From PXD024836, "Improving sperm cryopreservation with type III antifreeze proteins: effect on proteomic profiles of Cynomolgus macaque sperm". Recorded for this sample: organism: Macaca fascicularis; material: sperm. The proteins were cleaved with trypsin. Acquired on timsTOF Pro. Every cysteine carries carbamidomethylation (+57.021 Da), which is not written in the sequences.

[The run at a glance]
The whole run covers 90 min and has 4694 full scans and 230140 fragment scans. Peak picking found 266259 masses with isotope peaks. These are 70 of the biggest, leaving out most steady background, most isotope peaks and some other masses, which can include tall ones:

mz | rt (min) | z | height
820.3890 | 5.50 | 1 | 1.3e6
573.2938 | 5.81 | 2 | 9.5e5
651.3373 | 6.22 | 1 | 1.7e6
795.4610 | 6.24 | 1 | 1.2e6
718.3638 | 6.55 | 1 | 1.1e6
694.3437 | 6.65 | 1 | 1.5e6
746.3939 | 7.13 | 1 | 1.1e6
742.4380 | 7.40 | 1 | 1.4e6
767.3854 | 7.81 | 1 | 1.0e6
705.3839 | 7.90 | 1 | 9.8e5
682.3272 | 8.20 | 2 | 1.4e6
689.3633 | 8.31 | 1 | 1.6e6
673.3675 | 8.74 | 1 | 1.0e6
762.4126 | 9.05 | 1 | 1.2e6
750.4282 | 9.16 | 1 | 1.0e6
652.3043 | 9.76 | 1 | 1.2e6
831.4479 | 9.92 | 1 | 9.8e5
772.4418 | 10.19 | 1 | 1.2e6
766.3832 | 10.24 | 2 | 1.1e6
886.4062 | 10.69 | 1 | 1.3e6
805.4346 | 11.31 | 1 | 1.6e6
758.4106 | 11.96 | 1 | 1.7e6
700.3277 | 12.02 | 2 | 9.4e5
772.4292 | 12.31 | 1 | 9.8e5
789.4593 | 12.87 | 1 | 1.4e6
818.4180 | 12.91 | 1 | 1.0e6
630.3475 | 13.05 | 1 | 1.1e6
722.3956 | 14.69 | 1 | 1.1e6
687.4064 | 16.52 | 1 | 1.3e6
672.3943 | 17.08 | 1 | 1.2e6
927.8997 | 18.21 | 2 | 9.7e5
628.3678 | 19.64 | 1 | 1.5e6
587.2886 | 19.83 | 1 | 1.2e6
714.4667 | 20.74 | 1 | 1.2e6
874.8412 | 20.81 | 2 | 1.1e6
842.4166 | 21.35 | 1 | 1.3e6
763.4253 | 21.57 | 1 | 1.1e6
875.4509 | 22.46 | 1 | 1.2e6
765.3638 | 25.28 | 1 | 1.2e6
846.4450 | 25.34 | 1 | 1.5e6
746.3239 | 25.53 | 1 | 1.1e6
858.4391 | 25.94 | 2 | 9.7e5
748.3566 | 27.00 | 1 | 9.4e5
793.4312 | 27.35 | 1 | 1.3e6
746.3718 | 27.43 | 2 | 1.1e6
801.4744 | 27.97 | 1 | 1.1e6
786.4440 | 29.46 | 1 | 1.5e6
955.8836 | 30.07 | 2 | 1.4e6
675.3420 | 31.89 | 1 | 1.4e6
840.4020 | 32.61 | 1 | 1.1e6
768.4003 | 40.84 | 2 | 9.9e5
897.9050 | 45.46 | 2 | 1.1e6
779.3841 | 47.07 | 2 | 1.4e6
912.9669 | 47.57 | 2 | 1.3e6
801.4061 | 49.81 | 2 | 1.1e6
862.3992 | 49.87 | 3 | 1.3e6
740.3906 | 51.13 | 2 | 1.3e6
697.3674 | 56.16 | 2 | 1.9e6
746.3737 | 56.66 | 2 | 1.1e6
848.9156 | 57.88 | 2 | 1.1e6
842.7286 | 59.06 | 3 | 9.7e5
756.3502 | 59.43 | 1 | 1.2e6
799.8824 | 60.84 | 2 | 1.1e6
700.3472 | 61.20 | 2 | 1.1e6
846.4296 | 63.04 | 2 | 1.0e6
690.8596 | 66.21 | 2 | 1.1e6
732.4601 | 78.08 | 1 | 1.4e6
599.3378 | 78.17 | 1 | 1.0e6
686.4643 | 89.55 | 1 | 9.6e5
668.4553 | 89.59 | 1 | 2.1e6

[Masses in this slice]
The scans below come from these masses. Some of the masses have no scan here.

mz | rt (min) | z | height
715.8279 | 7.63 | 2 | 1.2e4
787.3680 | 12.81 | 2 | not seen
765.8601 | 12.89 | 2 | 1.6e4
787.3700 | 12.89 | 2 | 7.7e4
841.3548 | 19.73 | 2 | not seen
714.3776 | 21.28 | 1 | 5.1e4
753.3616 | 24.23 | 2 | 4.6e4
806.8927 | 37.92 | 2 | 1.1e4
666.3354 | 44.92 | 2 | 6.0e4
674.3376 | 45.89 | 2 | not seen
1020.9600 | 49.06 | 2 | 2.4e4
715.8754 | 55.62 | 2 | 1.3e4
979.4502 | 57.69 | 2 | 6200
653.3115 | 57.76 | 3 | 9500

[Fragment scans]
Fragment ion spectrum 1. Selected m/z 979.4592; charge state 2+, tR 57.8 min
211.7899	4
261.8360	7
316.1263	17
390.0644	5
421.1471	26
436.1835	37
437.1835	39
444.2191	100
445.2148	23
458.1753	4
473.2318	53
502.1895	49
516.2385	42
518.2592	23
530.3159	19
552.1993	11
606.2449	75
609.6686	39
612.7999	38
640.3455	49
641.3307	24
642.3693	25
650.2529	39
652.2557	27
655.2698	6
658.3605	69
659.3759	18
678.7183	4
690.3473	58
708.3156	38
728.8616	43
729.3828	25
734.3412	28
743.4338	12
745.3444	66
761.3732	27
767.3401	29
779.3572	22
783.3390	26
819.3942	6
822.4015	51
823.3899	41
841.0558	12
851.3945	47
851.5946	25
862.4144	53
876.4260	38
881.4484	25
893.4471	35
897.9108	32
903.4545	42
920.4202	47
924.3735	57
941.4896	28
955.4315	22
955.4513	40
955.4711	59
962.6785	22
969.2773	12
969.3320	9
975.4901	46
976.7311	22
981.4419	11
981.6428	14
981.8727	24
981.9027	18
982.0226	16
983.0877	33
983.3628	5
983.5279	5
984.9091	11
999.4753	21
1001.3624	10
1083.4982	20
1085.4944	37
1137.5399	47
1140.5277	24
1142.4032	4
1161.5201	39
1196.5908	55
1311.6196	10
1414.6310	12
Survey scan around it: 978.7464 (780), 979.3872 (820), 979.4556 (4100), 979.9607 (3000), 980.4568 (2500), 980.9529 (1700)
Candidate sequences:
1. GEEWFILQHCPTWVR [90%]
Peak assignments: 658.3605 -> y5, 1196.5908 -> y9, 502.1895 -> b4, 640.3455 -> y5-H2O, 728.8616 -> y11++, 955.4513 -> y7, 641.3307 -> y5-NH3, 1140.5277 -> b9, 1083.4982 -> y8

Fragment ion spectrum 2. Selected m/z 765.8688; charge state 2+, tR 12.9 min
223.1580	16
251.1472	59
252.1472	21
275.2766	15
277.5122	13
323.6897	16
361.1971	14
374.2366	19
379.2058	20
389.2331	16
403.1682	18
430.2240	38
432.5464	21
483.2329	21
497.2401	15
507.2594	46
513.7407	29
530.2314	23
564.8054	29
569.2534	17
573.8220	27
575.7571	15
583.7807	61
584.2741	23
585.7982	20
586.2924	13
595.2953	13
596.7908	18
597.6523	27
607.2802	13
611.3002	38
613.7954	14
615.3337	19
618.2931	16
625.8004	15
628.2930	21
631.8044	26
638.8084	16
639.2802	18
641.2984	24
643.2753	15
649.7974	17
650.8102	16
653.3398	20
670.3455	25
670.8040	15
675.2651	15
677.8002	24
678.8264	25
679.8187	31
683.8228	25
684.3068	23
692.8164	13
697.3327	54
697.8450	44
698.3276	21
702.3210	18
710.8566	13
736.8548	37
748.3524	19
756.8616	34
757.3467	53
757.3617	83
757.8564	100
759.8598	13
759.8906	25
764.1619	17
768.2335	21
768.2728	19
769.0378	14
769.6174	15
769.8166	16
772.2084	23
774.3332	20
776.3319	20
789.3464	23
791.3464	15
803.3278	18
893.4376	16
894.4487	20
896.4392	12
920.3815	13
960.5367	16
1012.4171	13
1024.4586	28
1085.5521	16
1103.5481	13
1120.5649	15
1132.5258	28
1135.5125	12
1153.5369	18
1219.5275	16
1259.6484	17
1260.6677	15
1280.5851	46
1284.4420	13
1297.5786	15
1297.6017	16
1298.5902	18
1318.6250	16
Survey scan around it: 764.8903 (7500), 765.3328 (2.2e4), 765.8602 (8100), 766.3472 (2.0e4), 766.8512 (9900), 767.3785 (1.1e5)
Candidate sequences:
1. HLQQEKECLMSK [99%]
Peak assignments: 757.8564 -> prec-NH3++ M+1, 757.3617 -> prec-NH3++, 583.7807 -> b9++, 251.1472 -> b2, 697.3327 -> y11++, 507.2594 -> b4, 1280.5851 -> y10, 756.8616 -> prec-H2O++, 1024.4586 -> y8, 684.3068 -> b11-NH3++, 379.2058 -> b3, 618.2931 -> b5-H2O, 1297.6017 -> b10, 223.1580 -> a2, 893.4376 -> b7, 361.1971 -> b3-H2O, 692.8164 -> b11++, 1135.5125 -> y9-NH3

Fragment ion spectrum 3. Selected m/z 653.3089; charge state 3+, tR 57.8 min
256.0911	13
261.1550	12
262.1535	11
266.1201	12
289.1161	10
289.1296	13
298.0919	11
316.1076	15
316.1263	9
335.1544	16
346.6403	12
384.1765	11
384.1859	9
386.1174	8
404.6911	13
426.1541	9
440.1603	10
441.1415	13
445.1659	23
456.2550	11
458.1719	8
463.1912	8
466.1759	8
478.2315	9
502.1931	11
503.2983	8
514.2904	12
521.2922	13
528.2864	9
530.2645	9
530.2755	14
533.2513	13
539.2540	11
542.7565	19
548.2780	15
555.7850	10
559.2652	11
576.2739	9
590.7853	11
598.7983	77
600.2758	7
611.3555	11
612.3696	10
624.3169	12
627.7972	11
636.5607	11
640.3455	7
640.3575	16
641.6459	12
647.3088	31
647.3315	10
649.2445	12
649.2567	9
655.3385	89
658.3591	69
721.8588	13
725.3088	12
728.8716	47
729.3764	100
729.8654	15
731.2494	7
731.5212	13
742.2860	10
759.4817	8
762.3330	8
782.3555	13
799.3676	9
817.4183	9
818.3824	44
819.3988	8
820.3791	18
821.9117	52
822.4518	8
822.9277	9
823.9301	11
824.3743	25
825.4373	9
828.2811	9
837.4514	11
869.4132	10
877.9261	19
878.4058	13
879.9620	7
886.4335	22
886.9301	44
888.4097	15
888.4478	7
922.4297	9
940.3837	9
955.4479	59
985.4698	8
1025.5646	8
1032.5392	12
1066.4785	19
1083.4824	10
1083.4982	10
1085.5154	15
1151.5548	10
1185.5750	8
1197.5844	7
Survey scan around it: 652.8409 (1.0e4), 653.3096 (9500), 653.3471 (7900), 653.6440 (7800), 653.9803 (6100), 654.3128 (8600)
Same neutral mass as scan 1, in a different charge state and at about the same time. The peaks in common include scan 1's b4, y5, y7, y8 and y11++.
Candidate sequences:
1. GEEWFILQHCPTWVR [99%]
Peak assignments: 655.3385 -> y10++, 598.7983 -> y9++, 658.3591 -> y5, 955.4479 -> y7, 821.9117 -> y12++, 728.8716 -> y11++, 818.3824 -> y6, 886.9301 -> y13++ M+1, 647.3088 -> prec-H2O+++, 445.1659 -> EEW internal, 886.4335 -> y13++, 877.9261 -> y13-NH3++, 1066.4785 -> y8-NH3, 640.3575 -> y5-H2O, 316.1076 -> b3, 548.2780 -> y12+++, 533.2513 -> y8-H2O++, 502.1931 -> b4, 1083.4982 -> y8, 426.1541 -> QHC internal, 649.2567 -> b5, 478.2315 -> y7++, 576.2739 -> EWFI internal, 463.1912 -> EWF internal, 985.4698 -> b8-H2O, 762.3330 -> b6

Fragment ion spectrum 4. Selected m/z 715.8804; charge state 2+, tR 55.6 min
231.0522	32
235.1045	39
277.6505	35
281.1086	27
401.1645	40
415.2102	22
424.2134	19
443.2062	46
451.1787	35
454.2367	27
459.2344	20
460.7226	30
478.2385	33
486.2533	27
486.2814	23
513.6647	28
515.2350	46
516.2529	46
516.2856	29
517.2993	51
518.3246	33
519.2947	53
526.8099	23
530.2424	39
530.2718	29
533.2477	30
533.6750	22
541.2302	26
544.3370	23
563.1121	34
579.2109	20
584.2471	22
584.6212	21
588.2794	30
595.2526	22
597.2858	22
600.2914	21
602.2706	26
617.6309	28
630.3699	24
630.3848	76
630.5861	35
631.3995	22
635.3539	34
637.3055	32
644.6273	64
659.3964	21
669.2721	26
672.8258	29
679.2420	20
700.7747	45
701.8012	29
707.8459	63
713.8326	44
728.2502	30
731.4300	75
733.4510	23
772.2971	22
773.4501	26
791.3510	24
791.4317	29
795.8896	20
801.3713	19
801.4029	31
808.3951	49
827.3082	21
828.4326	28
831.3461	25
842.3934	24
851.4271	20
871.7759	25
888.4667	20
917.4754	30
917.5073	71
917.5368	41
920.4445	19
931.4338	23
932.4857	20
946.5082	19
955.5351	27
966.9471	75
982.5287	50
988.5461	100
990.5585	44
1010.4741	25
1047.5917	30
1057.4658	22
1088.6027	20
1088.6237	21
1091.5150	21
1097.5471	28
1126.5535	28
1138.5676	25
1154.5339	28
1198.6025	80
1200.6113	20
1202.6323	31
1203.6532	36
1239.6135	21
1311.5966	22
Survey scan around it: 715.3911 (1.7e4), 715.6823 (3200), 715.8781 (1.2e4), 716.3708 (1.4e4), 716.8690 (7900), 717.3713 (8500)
Candidate sequences:
1. IDDVAWTIQLTR [99%]
Peak assignments: 988.5461 -> y8, 630.3848 -> y5, 731.4300 -> y6, 917.5073 -> y7, 517.2993 -> y4, 443.2062 -> b4, 1202.6323 -> y10, 1138.5676 -> b10-NH3, 415.2102 -> a4, 1239.6135 -> b11-NH3, 801.3713 -> b7

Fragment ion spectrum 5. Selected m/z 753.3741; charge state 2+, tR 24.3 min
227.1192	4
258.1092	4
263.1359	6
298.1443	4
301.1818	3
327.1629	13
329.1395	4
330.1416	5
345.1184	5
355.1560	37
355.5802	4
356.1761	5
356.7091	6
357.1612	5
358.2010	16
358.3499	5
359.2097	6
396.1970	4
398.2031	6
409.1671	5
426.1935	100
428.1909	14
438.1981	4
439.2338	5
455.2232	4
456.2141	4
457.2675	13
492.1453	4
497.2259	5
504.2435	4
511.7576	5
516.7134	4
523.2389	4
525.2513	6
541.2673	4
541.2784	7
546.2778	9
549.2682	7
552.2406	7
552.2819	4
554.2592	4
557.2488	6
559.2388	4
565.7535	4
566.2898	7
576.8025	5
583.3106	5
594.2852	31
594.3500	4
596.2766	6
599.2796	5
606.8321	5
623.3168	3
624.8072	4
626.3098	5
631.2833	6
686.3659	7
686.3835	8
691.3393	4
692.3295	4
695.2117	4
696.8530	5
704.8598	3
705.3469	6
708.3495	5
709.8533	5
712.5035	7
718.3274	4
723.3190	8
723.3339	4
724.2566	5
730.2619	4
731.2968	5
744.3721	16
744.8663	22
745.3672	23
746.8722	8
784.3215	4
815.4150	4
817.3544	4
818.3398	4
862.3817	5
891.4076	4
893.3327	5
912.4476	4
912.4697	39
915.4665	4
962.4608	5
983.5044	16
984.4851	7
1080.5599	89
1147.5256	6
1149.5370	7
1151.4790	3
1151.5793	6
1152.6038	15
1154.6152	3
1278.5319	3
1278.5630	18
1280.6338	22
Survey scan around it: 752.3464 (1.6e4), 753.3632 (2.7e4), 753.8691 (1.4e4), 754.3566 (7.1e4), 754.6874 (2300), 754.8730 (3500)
Candidate sequences:
1. PQEAPAPEASAVGGPK [99%]
Peak assignments: 426.1935 -> b4, 1080.5599 -> y12, 912.4697 -> y10, 355.1560 -> b3, 594.2852 -> b6, 745.3672 -> prec-NH3++ M+1, 1280.6338 -> y14, 744.8663 -> prec-NH3++, 744.3721 -> prec-H2O++, 983.5044 -> y11, 358.2010 -> y4, 327.1629 -> a3, 457.2675 -> y5, 686.3835 -> y8, 566.2898 -> a6, 1151.5793 -> y13, 409.1671 -> b4-NH3, 691.3393 -> b7, 523.2389 -> b5, 891.4076 -> b9, 329.1395 -> QEA internal, 815.4150 -> y9, 301.1818 -> y3, 704.8598 -> y15++

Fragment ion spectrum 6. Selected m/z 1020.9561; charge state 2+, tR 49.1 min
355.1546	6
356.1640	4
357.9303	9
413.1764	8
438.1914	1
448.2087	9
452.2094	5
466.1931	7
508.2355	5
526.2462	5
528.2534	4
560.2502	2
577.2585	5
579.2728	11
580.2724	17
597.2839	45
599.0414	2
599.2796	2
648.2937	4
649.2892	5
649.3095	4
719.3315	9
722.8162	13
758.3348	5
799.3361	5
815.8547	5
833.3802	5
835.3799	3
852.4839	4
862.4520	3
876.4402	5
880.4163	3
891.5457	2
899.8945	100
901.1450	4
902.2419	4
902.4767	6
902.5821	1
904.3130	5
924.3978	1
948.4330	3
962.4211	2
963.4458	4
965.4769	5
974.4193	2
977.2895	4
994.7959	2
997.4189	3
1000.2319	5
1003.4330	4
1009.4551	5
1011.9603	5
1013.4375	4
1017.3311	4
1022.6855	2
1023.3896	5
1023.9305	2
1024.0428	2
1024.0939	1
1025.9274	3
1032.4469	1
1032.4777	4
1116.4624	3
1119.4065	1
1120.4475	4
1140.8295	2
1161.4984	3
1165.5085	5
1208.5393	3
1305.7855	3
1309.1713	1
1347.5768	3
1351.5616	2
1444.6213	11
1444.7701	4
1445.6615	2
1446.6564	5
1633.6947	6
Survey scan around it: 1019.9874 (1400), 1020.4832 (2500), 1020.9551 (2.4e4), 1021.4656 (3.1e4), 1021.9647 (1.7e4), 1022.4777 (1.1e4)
Candidate sequences:
1. EIPADAPWEAQNAAEWDK [99%]
Peak assignments: 899.8945 -> y16++, 597.2839 -> b6, 722.8162 -> y12++, 579.2728 -> b6-H2O, 1444.6213 -> y12, 448.2087 -> y3, 719.3315 -> y6, 413.1764 -> PWE internal, 526.2462 -> b5, 452.2094 -> PADAP internal, 508.2355 -> b5-H2O, 1011.9603 -> prec-H2O++, 577.2585 -> y4, 758.3348 -> y13++, 833.3802 -> y7, 1009.4551 -> b9, 815.8547 -> y14++, 1446.6564 -> b14-H2O, 648.2937 -> y5, 1032.4777 -> y9, 880.4163 -> b8, 1347.5768 -> y11, 1161.4984 -> y10, 1208.5393 -> b11

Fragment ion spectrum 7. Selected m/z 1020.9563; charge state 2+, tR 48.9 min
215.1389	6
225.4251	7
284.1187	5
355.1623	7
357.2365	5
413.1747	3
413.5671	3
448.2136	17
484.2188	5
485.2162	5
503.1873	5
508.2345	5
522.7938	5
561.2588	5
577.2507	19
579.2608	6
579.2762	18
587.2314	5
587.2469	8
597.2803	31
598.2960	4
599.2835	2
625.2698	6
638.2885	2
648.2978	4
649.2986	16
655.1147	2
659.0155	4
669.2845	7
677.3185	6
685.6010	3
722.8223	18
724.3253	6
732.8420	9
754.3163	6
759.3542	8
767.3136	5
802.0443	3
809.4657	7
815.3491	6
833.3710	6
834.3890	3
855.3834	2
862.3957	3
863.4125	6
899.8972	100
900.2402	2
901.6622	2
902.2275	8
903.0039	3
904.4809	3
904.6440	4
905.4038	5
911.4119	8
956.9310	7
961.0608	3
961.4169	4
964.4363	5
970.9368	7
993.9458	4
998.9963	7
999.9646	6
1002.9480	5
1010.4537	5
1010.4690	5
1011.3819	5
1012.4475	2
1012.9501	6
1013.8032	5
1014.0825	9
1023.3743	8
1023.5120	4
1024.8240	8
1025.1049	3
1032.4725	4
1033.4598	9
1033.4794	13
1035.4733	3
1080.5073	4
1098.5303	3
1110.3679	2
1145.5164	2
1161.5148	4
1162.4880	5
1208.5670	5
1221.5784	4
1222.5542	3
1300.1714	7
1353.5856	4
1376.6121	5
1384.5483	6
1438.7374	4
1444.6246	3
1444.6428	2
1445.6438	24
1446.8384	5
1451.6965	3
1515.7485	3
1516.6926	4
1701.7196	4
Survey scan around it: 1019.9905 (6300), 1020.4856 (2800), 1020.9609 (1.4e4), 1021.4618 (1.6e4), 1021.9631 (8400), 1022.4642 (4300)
The same precursor as scan 6 and at about the same time. Recurring here: scan 6's y4, y5, y7, y9, y10, y12, y12++ and y16++.
Candidate sequences:
1. EIPADAPWEAQNAAEWDK [99%]
Peak assignments: 899.8972 -> y16++, 597.2803 -> b6, 577.2507 -> y4, 579.2762 -> b6-H2O, 722.8223 -> y12++, 448.2136 -> y3, 833.3710 -> y7, 215.1389 -> a2, 815.3491 -> y7-H2O, 1208.5670 -> b11, 484.2188 -> APWE internal, 1376.6121 -> b13-NH3, 508.2345 -> b5-H2O, 961.4169 -> y8, 1032.4725 -> y9, 648.2978 -> y5, 1080.5073 -> b10, 1161.5148 -> y10, 1701.7196 -> y15, 862.3957 -> b8-H2O, 1012.4475 -> prec-NH3++, 1444.6428 -> y12, 638.2885 -> PADAPW internal

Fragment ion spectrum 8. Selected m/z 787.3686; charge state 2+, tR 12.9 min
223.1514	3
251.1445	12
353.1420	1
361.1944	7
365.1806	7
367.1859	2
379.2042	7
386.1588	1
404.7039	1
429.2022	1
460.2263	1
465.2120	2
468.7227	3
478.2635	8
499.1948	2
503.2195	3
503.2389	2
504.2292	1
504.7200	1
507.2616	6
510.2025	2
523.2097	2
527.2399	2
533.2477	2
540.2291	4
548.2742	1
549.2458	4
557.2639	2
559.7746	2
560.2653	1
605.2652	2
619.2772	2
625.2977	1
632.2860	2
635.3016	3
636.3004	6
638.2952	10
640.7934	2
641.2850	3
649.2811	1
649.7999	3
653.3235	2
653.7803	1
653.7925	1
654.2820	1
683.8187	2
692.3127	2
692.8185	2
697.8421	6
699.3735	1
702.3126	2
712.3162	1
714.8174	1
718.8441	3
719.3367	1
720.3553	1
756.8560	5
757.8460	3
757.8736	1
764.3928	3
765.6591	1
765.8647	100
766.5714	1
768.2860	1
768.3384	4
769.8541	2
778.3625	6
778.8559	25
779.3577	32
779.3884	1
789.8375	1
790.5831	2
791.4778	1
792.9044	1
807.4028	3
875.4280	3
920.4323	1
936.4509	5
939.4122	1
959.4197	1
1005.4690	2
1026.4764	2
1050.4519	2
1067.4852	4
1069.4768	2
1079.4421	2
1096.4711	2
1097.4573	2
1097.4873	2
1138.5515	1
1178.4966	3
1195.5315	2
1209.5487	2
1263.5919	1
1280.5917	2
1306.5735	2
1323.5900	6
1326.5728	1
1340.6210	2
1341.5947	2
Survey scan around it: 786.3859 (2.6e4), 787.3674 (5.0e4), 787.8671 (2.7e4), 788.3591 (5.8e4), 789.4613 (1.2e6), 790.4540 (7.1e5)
Relative to scan 2, the neutral mass is about 43.00 Da heavier. Shared peaks include scan 2's b2, b3 and b4. Shifted by that mass, divided by the ion's charge: scan 2's b7 to 936.4509, y10 to 1323.5900, y11++ to 718.8441.
Candidate sequences:
1. HLQQEK(carb)ECLMSK [90%]
Peak assignments: 779.3577 -> prec-NH3++ M+1, 778.8559 -> prec-NH3++, 251.1445 -> b2, 638.2952 -> y5, 478.2635 -> y4, 365.1806 -> y3, 361.1944 -> b3-H2O, 379.2042 -> b3, 1323.5900 -> y10, 507.2616 -> b4, 778.3625 -> prec-H2O++, 636.3004 -> b5, 936.4509 -> b7, 1067.4852 -> y8, 540.2291 -> b8-NH3++, 718.8441 -> y11++, 807.4028 -> b6, 468.7227 -> b7++, 223.1514 -> a2, 1178.4966 -> y9-NH3, 1209.5487 -> b9, 1096.4711 -> b8, 557.2639 -> QQEK(carb) internal, 619.2772 -> b5-NH3, 1050.4519 -> y8-NH3, 1079.4421 -> b8-NH3, 1195.5315 -> y9, 1306.5735 -> y10-NH3, 429.2022 -> QEK(carb) internal, 920.4323 -> y7-H2O, 653.7925 -> y10-NH3++

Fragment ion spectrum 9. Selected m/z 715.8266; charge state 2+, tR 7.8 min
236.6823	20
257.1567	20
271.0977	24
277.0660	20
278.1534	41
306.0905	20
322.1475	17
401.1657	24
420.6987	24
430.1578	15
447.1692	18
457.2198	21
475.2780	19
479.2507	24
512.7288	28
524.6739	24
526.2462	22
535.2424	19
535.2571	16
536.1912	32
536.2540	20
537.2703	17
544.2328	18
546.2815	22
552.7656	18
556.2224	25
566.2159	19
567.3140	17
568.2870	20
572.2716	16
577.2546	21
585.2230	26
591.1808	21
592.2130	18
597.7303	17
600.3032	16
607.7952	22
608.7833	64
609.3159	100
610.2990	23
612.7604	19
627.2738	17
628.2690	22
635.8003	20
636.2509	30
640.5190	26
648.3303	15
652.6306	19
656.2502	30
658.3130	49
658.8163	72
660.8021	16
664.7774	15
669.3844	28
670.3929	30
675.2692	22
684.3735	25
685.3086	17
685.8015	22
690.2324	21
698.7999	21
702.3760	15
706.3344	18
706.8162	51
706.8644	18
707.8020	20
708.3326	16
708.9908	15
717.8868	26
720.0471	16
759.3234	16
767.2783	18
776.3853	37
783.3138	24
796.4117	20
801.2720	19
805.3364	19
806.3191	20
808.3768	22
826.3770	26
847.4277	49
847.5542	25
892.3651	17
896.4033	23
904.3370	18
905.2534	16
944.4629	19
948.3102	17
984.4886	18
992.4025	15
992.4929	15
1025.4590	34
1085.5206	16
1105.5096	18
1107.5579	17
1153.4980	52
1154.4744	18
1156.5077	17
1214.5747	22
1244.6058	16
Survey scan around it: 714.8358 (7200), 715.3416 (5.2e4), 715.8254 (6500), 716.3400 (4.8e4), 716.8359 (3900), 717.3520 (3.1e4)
Candidate sequences:
1. DTETHAQLQEMK [99%]
Peak assignments: 658.8163 -> y11++ M+1, 1153.4980 -> b10, 706.8162 -> prec-H2O++, 847.4277 -> y7, 658.3130 -> y11++, 278.1534 -> y2, 776.3853 -> y6, 512.7288 -> b9++, 783.3138 -> b7, 896.4033 -> b8, 1214.5747 -> y10, 607.7952 -> y10++, 577.2546 -> b10++, 566.2159 -> b5-H2O, 447.1692 -> b4, 984.4886 -> y8, 535.2571 -> y4, 1085.5206 -> y9, 648.3303 -> y5

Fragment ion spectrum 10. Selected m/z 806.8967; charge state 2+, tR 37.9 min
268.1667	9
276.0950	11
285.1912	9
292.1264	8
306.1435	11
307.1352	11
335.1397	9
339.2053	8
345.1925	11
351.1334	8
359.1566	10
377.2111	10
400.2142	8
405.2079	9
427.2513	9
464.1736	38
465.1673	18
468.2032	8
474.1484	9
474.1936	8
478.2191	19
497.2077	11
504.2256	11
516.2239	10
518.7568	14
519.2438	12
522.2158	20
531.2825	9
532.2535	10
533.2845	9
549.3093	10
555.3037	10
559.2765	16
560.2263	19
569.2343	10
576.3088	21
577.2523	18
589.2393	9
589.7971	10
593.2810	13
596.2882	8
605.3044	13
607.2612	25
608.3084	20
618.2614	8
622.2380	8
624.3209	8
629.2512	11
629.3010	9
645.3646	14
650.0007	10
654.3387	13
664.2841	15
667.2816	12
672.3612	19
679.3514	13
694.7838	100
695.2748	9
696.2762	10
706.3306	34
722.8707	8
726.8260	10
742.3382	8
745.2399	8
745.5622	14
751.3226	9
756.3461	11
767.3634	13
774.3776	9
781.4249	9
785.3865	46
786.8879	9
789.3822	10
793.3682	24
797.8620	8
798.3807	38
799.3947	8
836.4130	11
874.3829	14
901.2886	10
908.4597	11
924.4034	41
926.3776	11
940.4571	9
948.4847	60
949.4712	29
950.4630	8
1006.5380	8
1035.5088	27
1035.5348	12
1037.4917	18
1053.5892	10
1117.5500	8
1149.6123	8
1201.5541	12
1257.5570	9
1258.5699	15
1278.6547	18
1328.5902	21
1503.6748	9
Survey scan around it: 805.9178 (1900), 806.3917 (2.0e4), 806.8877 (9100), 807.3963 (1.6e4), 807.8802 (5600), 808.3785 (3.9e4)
Candidate sequences:
1. LK(carb)AGYLMSVESSER [75%]
2. (carb)-LKAGYLMSVESSER [15%]
Positional isomers that this scan does not fully resolve.
Peak assignments (best match): 924.4034 -> y8, 798.3807 -> prec-NH3++, 706.3306 -> y6, 607.2612 -> y5, 793.3682 -> y7, 1328.5902 -> y12, 576.3088 -> b5, 478.2191 -> y4, 672.3612 -> b6-NH3, 1037.4917 -> y9, 559.2765 -> b5-NH3, 519.2438 -> y9++, 629.3010 -> y11++, 1257.5570 -> y11, 268.1667 -> b2-NH3, 405.2079 -> AGYL internal, 285.1912 -> b2, 292.1264 -> AGY internal, 1117.5500 -> b10-H2O, 1006.5380 -> b9, 339.2053 -> b3-NH3

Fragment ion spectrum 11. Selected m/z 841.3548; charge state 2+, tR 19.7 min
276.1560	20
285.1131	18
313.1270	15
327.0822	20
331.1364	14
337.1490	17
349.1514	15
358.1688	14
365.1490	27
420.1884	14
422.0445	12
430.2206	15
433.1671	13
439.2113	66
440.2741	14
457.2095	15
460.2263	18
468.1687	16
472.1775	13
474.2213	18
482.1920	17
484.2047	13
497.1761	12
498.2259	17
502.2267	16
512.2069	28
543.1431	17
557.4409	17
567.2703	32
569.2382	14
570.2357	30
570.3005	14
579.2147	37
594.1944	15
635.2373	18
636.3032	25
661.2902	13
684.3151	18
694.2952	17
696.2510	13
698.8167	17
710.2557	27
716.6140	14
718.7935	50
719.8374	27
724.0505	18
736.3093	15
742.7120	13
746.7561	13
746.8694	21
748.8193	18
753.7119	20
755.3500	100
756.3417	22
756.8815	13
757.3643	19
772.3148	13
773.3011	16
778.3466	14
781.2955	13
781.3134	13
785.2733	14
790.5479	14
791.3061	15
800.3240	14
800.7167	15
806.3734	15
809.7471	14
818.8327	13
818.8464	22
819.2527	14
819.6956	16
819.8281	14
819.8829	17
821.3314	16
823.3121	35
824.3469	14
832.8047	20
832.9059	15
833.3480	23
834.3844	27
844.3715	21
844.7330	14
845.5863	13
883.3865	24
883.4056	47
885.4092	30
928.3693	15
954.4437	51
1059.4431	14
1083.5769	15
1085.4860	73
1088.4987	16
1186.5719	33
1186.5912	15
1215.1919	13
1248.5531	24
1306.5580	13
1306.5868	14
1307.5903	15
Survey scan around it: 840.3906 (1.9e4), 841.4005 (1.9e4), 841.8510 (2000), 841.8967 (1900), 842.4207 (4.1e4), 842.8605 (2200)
Candidate sequences:
1. GSTMGYMAQSTQYEK [99%]
Peak assignments: 755.3500 -> y6, 1085.4860 -> y9, 439.2113 -> y3, 954.4437 -> y8, 718.7935 -> y12++, 883.4056 -> y7, 579.2147 -> b6-H2O, 567.2703 -> y4, 710.2557 -> b7-H2O, 1248.5531 -> y10, 276.1560 -> y2, 781.2955 -> b8-H2O

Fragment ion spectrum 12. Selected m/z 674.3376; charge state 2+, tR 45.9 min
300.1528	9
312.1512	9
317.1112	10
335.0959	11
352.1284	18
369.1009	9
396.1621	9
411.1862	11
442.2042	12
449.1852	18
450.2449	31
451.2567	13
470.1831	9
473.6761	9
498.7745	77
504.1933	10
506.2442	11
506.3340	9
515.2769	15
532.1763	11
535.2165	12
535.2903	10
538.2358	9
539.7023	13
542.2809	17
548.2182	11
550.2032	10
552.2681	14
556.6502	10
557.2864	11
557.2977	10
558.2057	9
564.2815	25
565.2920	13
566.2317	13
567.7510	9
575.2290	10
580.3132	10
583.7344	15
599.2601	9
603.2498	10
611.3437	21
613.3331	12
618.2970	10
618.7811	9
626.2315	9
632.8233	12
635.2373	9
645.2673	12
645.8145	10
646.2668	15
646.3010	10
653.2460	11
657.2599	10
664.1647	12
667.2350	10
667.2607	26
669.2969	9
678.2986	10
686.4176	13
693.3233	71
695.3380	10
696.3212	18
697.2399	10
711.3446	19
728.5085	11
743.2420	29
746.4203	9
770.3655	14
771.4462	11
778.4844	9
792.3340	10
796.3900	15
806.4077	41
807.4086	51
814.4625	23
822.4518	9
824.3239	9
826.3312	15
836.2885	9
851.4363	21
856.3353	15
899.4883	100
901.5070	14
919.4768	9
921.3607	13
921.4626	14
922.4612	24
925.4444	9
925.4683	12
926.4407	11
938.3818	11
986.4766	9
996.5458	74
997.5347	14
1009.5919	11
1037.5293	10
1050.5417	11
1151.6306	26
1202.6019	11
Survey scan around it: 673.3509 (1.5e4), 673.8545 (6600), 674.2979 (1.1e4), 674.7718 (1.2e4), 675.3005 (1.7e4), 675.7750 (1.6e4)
Candidate sequences:
1. MGYPPGPWTITK [35%]
2. none of these [65%]
Peak assignments: 899.4883 -> y8, 498.7745 -> y9++, 996.5458 -> y9, 450.2449 -> y8++, 352.1284 -> b3, 449.1852 -> b4, 442.2042 -> GPWT internal, 580.3132 -> y10++, 603.2498 -> b6

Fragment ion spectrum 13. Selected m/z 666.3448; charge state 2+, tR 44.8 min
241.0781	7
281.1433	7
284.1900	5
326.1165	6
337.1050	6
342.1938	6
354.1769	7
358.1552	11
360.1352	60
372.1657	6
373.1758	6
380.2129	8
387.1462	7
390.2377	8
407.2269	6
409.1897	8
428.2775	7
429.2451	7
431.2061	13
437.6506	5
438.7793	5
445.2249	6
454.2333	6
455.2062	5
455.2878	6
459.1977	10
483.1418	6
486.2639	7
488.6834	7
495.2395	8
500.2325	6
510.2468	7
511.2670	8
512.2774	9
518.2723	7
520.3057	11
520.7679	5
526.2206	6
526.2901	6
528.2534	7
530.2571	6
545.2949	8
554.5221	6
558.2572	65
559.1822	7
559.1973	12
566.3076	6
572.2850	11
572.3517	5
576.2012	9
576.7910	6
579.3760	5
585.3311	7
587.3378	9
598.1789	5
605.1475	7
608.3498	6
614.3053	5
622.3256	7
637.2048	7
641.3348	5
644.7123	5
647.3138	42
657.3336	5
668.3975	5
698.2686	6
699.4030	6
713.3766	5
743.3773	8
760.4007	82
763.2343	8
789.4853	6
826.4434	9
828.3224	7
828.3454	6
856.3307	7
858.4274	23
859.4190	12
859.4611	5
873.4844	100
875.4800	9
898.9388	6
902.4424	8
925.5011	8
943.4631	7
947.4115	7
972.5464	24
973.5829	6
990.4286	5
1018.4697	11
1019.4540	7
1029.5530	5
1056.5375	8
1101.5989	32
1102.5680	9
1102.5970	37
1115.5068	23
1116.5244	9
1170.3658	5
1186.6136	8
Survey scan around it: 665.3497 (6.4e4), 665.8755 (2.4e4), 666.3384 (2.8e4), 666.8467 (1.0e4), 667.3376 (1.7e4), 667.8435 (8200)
Candidate sequences:
1. TEEVLLEEIEK [99%]
Peak assignments: 873.4844 -> y7, 760.4007 -> y6, 360.1352 -> b3, 647.3138 -> y5, 1102.5970 -> y9 M+1, 1101.5989 -> y9, 972.5464 -> y8, 431.2061 -> a4, 572.2850 -> b5, 358.1552 -> EEV internal, 459.1977 -> b4, 743.3773 -> y6-NH3, 1056.5375 -> b9, 518.2723 -> y4, 943.4631 -> b8, 657.3336 -> prec-H2O++

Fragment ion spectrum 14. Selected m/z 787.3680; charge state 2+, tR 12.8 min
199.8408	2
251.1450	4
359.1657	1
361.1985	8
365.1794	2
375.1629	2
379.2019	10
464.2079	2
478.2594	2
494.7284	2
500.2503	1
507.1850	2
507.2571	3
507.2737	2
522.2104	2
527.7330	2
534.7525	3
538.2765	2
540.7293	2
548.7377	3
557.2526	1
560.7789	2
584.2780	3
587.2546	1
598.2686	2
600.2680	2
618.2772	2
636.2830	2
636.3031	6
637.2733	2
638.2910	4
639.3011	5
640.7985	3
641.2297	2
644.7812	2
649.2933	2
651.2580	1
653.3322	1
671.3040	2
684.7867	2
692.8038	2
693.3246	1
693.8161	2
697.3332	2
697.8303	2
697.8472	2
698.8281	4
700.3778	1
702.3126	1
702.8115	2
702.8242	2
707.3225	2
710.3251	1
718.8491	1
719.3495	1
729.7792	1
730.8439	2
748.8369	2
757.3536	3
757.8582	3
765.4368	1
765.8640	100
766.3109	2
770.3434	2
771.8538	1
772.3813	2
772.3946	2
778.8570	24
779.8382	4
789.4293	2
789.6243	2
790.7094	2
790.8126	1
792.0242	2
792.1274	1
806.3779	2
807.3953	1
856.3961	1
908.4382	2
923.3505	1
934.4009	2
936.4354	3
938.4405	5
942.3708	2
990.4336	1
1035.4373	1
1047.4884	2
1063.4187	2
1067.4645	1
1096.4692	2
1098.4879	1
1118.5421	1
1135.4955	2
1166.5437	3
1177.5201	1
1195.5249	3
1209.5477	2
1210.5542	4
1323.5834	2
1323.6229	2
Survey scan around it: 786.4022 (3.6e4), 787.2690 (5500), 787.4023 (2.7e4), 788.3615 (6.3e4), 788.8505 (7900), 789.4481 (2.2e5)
The same precursor as scan 8 and at about the same time. Shared peaks include scan 8's b8, b9, y3, y4, y5, y8, y9 and y10.
Candidate sequences:
1. HLQQEK(carb)ECLMSK [90%]
Peak assignments: 778.8570 -> prec-NH3++, 379.2019 -> b3, 361.1985 -> b3-H2O, 636.3031 -> b5, 938.4405 -> y7, 251.1450 -> b2, 638.2910 -> y5, 936.4354 -> b7, 1195.5249 -> y9, 548.7377 -> b8++, 507.2571 -> b4, 365.1794 -> y3, 478.2594 -> y4, 1323.5834 -> y10, 598.2686 -> y9++, 375.1629 -> y6-H2O++, 1096.4692 -> b8, 1209.5477 -> b9, 710.3251 -> y11-NH3++, 1067.4645 -> y8, 807.3953 -> b6, 1177.5201 -> y9-H2O

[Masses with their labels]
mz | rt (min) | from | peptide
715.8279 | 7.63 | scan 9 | DTETHAQLQEMK
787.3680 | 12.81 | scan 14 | HLQQEK(carb)ECLMSK
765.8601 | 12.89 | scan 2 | HLQQEKECLMSK
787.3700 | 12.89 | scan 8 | HLQQEK(carb)ECLMSK
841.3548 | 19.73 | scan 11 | GSTMGYMAQSTQYEK
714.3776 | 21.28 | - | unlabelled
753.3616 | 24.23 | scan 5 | PQEAPAPEASAVGGPK
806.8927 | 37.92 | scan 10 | LK(carb)AGYLMSVESSER (site uncertain)
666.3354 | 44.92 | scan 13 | TEEVLLEEIEK
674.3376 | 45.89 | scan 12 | MGYPPGPWTITK (only a guess)
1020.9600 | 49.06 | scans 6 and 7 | EIPADAPWEAQNAAEWDK
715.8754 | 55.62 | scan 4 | IDDVAWTIQLTR
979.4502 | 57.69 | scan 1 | GEEWFILQHCPTWVR
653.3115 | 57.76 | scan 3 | GEEWFILQHCPTWVR